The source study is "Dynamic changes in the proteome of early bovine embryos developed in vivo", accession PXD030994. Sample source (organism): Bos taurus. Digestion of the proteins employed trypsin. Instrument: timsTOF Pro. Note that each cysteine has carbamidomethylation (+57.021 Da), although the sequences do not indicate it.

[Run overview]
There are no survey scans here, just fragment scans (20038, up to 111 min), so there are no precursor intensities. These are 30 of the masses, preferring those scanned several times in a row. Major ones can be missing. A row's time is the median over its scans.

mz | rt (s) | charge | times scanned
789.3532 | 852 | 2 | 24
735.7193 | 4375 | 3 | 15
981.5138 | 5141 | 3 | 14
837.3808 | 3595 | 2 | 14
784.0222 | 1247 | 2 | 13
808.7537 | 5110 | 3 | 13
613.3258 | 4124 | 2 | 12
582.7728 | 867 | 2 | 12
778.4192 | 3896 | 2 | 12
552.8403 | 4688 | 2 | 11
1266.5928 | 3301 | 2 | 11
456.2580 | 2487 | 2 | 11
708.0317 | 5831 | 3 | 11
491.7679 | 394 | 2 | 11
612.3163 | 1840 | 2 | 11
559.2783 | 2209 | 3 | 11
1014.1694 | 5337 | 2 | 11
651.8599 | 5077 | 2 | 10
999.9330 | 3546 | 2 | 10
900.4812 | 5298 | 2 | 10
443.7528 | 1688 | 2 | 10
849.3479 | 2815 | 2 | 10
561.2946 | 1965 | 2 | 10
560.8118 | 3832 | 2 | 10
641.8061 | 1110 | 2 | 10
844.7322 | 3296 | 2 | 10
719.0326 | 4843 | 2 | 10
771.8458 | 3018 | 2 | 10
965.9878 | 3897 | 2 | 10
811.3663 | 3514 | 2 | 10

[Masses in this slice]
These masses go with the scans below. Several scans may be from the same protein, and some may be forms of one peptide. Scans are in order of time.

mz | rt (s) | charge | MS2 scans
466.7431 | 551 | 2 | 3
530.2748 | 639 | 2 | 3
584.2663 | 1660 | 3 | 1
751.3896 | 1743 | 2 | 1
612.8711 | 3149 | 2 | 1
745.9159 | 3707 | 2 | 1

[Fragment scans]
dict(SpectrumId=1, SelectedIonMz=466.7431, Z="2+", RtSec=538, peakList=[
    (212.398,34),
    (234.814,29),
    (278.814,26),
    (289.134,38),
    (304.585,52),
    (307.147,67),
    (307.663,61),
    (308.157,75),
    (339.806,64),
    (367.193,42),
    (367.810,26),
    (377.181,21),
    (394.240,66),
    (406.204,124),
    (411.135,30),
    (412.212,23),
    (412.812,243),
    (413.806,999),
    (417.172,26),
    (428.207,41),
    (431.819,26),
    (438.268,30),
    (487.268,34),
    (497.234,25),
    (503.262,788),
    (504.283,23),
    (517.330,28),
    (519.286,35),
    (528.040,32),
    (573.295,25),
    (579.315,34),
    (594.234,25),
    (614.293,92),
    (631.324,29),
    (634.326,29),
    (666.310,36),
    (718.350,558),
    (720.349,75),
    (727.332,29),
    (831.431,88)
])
Explained peaks: 307.147 is y2; 406.204 is y3; 503.262 is y4; 631.324 is y5; 718.350 is y6; 831.431 is y7; 614.293 is y5-NH3; 412.212 is b4-H2O
Ranked matches:
1. TLSQPVCK 99%
Source protein: NACHT, LRR and PYD domains-containing protein 9 (NLRP9, Q288C4)

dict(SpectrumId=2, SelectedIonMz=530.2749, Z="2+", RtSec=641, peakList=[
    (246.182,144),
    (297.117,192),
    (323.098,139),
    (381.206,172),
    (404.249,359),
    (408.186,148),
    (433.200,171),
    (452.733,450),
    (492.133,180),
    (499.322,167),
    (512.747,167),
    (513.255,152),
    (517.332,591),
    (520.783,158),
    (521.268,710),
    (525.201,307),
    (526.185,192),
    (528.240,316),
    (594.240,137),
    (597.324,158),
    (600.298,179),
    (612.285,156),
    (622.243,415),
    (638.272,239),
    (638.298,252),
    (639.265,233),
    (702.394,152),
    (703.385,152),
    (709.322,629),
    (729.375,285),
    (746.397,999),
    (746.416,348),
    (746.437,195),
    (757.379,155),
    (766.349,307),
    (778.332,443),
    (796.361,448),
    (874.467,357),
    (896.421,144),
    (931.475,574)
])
Explained peaks: 246.182 is y2; 404.249 is y4; 517.332 is y5; 746.397 is y7; 874.467 is y8; 931.475 is y9; 499.322 is y5-H2O; 729.375 is y7-NH3; 297.117 is b3-NH3; 525.201 is b5-H2O; 526.185 is b5-NH3; 638.298 is b6-H2O; 639.265 is b6-NH3; 709.322 is b7-H2O; 796.361 is b8-H2O; 896.421 is b9-NH3; 521.268 is prec-H2O^2
Ranked matches:
1. QGQDNLASVK 99%
Source protein: Endoplasmic reticulum resident protein 29 (ERP29, P81623)

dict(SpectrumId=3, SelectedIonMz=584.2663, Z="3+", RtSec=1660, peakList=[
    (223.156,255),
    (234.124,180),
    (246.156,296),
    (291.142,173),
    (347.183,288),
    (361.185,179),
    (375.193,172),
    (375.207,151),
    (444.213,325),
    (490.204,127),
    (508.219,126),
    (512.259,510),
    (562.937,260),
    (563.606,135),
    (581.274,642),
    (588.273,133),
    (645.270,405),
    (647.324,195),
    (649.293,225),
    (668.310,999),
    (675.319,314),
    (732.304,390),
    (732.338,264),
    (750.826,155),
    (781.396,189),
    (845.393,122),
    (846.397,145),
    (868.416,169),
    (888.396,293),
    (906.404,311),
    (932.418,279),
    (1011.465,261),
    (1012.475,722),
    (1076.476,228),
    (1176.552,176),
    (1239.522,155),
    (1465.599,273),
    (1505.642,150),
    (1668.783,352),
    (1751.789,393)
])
Explained peaks: 246.156 is y2; 361.185 is y3; 508.219 is y4; 645.270 is y5; 732.304 is y6; 845.393 is y7; 932.418 is y8; 1076.476 is y10; 1239.522 is y11; 750.826 is y13^2; 512.259 is b4; 675.319 is b5; 732.338 is b6; 906.404 is b8; 1505.642 is b13; 490.204 is y4-H2O; 581.274 is y5-CH4SO; 668.310 is y6-CH4SO; 781.396 is y7-CH4SO; 1012.475 is y10-CH4SO; 347.183 is b3-H2O; 888.396 is b8-H2O; 223.156 is a2; 647.324 is a5; 562.937 is prec-CH4SO^3
Ranked matches:
1. HLNFYGSSLSHM(+15.99)DAR 99%
Source protein: NACHT, LRR and PYD domains-containing protein 9 (NLRP9, Q288C4)

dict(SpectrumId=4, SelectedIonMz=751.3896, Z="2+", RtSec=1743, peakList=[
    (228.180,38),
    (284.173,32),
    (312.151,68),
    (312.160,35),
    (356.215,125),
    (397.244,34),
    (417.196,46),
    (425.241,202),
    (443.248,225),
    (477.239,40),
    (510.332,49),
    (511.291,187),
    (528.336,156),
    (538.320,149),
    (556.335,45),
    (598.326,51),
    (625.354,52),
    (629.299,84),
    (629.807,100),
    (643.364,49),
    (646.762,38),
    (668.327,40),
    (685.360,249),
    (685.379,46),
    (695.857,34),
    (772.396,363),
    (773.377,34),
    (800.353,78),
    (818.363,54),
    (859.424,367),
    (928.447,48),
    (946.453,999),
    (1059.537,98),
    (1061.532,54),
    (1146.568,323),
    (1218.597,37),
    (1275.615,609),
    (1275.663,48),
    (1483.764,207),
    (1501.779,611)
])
Explained peaks: 284.173 is y2; 511.291 is y4; 598.326 is y5; 685.360 is y6; 772.396 is y7; 859.424 is y8; 946.453 is y9; 1059.537 is y10; 1146.568 is y11; 1275.615 is y12; 356.215 is b3; 443.248 is b4; 556.335 is b5; 643.364 is b6; 1218.597 is b12; 668.327 is y6-NH3; 928.447 is y9-H2O; 629.299 is y12-H2O^2; 629.807 is y12-NH3^2; 425.241 is b4-H2O; 538.320 is b5-H2O; 625.354 is b6-H2O; 528.336 is a5; 1501.779 is prec; 417.196 is internal ESIS
Ranked matches:
1. LLESISSSSSNIHK 99%
Source protein: Protein maelstrom homolog (MAEL, Q32KV2)

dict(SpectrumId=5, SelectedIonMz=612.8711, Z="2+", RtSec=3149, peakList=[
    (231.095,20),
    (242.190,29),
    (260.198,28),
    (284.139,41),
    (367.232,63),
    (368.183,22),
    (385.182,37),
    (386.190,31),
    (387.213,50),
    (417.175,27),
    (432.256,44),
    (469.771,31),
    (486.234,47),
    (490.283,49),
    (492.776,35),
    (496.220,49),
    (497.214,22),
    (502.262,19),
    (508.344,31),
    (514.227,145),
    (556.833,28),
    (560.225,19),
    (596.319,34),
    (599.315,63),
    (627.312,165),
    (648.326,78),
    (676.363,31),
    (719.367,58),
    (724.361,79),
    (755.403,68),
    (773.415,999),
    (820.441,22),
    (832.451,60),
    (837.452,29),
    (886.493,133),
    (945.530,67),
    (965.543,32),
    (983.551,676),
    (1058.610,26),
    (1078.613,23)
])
Explained peaks: 260.198 is y2; 490.283 is y4; 676.363 is y5; 773.415 is y6; 387.213 is y6^2; 886.493 is y7; 983.551 is y8; 242.190 is b2; 965.543 is b8; 1078.613 is b9; 755.403 is y6-H2O; 231.095 is internal TE; 284.139 is internal PW; 385.182 is internal PWT; 417.175 is internal WTE; 514.227 is internal PWTE; 627.312 is internal PWTEL; 724.361 is internal PIPWTE
Ranked matches:
1. LKPIPWTELK 99%
Source protein: NACHT, LRR and PYD domains-containing protein 9 (NLRP9, Q288C4)
Apparently also in the isolation window: APILIATDVASR, 2+, precursor 613.86. Ions: 432.256 is y4; 508.344 is b5; 648.326 is y6; 719.367 is y7; 832.451 is y8; 945.530 is y9; 1058.610 is y10

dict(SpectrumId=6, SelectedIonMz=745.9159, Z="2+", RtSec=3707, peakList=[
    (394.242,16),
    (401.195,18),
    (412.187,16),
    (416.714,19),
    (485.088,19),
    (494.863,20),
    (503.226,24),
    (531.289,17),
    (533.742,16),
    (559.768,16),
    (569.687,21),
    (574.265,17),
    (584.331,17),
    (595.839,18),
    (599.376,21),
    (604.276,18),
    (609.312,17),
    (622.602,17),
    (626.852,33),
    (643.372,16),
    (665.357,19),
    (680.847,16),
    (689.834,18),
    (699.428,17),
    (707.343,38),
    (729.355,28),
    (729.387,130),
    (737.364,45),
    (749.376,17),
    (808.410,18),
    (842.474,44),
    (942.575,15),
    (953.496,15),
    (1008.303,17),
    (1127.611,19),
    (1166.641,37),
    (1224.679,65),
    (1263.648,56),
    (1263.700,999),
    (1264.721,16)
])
Explained peaks: 729.387 is y7; 842.474 is y8; 1166.641 is y11; 1263.700 is y12; 953.496 is y9-NH3
Ranked matches:
1. LNPPVQLPASEGLR 90%
Source protein: Microtubule-associated protein 1S (MAP1S, A6QQ70)

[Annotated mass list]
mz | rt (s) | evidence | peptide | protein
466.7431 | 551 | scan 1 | TLSQPVCK | NLRP9
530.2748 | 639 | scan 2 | QGQDNLASVK | ERP29
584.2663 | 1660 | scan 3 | HLNFYGSSLSHM(+15.99)DAR | NLRP9
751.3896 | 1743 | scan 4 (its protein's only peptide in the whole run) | LLESISSSSSNIHK | MAEL (rests on one peptide)
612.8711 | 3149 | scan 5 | LKPIPWTELK | NLRP9
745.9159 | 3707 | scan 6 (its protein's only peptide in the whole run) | LNPPVQLPASEGLR | MAP1S (rests on one peptide)

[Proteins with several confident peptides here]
- Scans 1, 3 and 5: 3 peptides of NACHT, LRR and PYD domains-containing protein 9 (NLRP9, Q288C4). These scans cover residues 39-48, 657-664 and 694-708 of its 996 residues.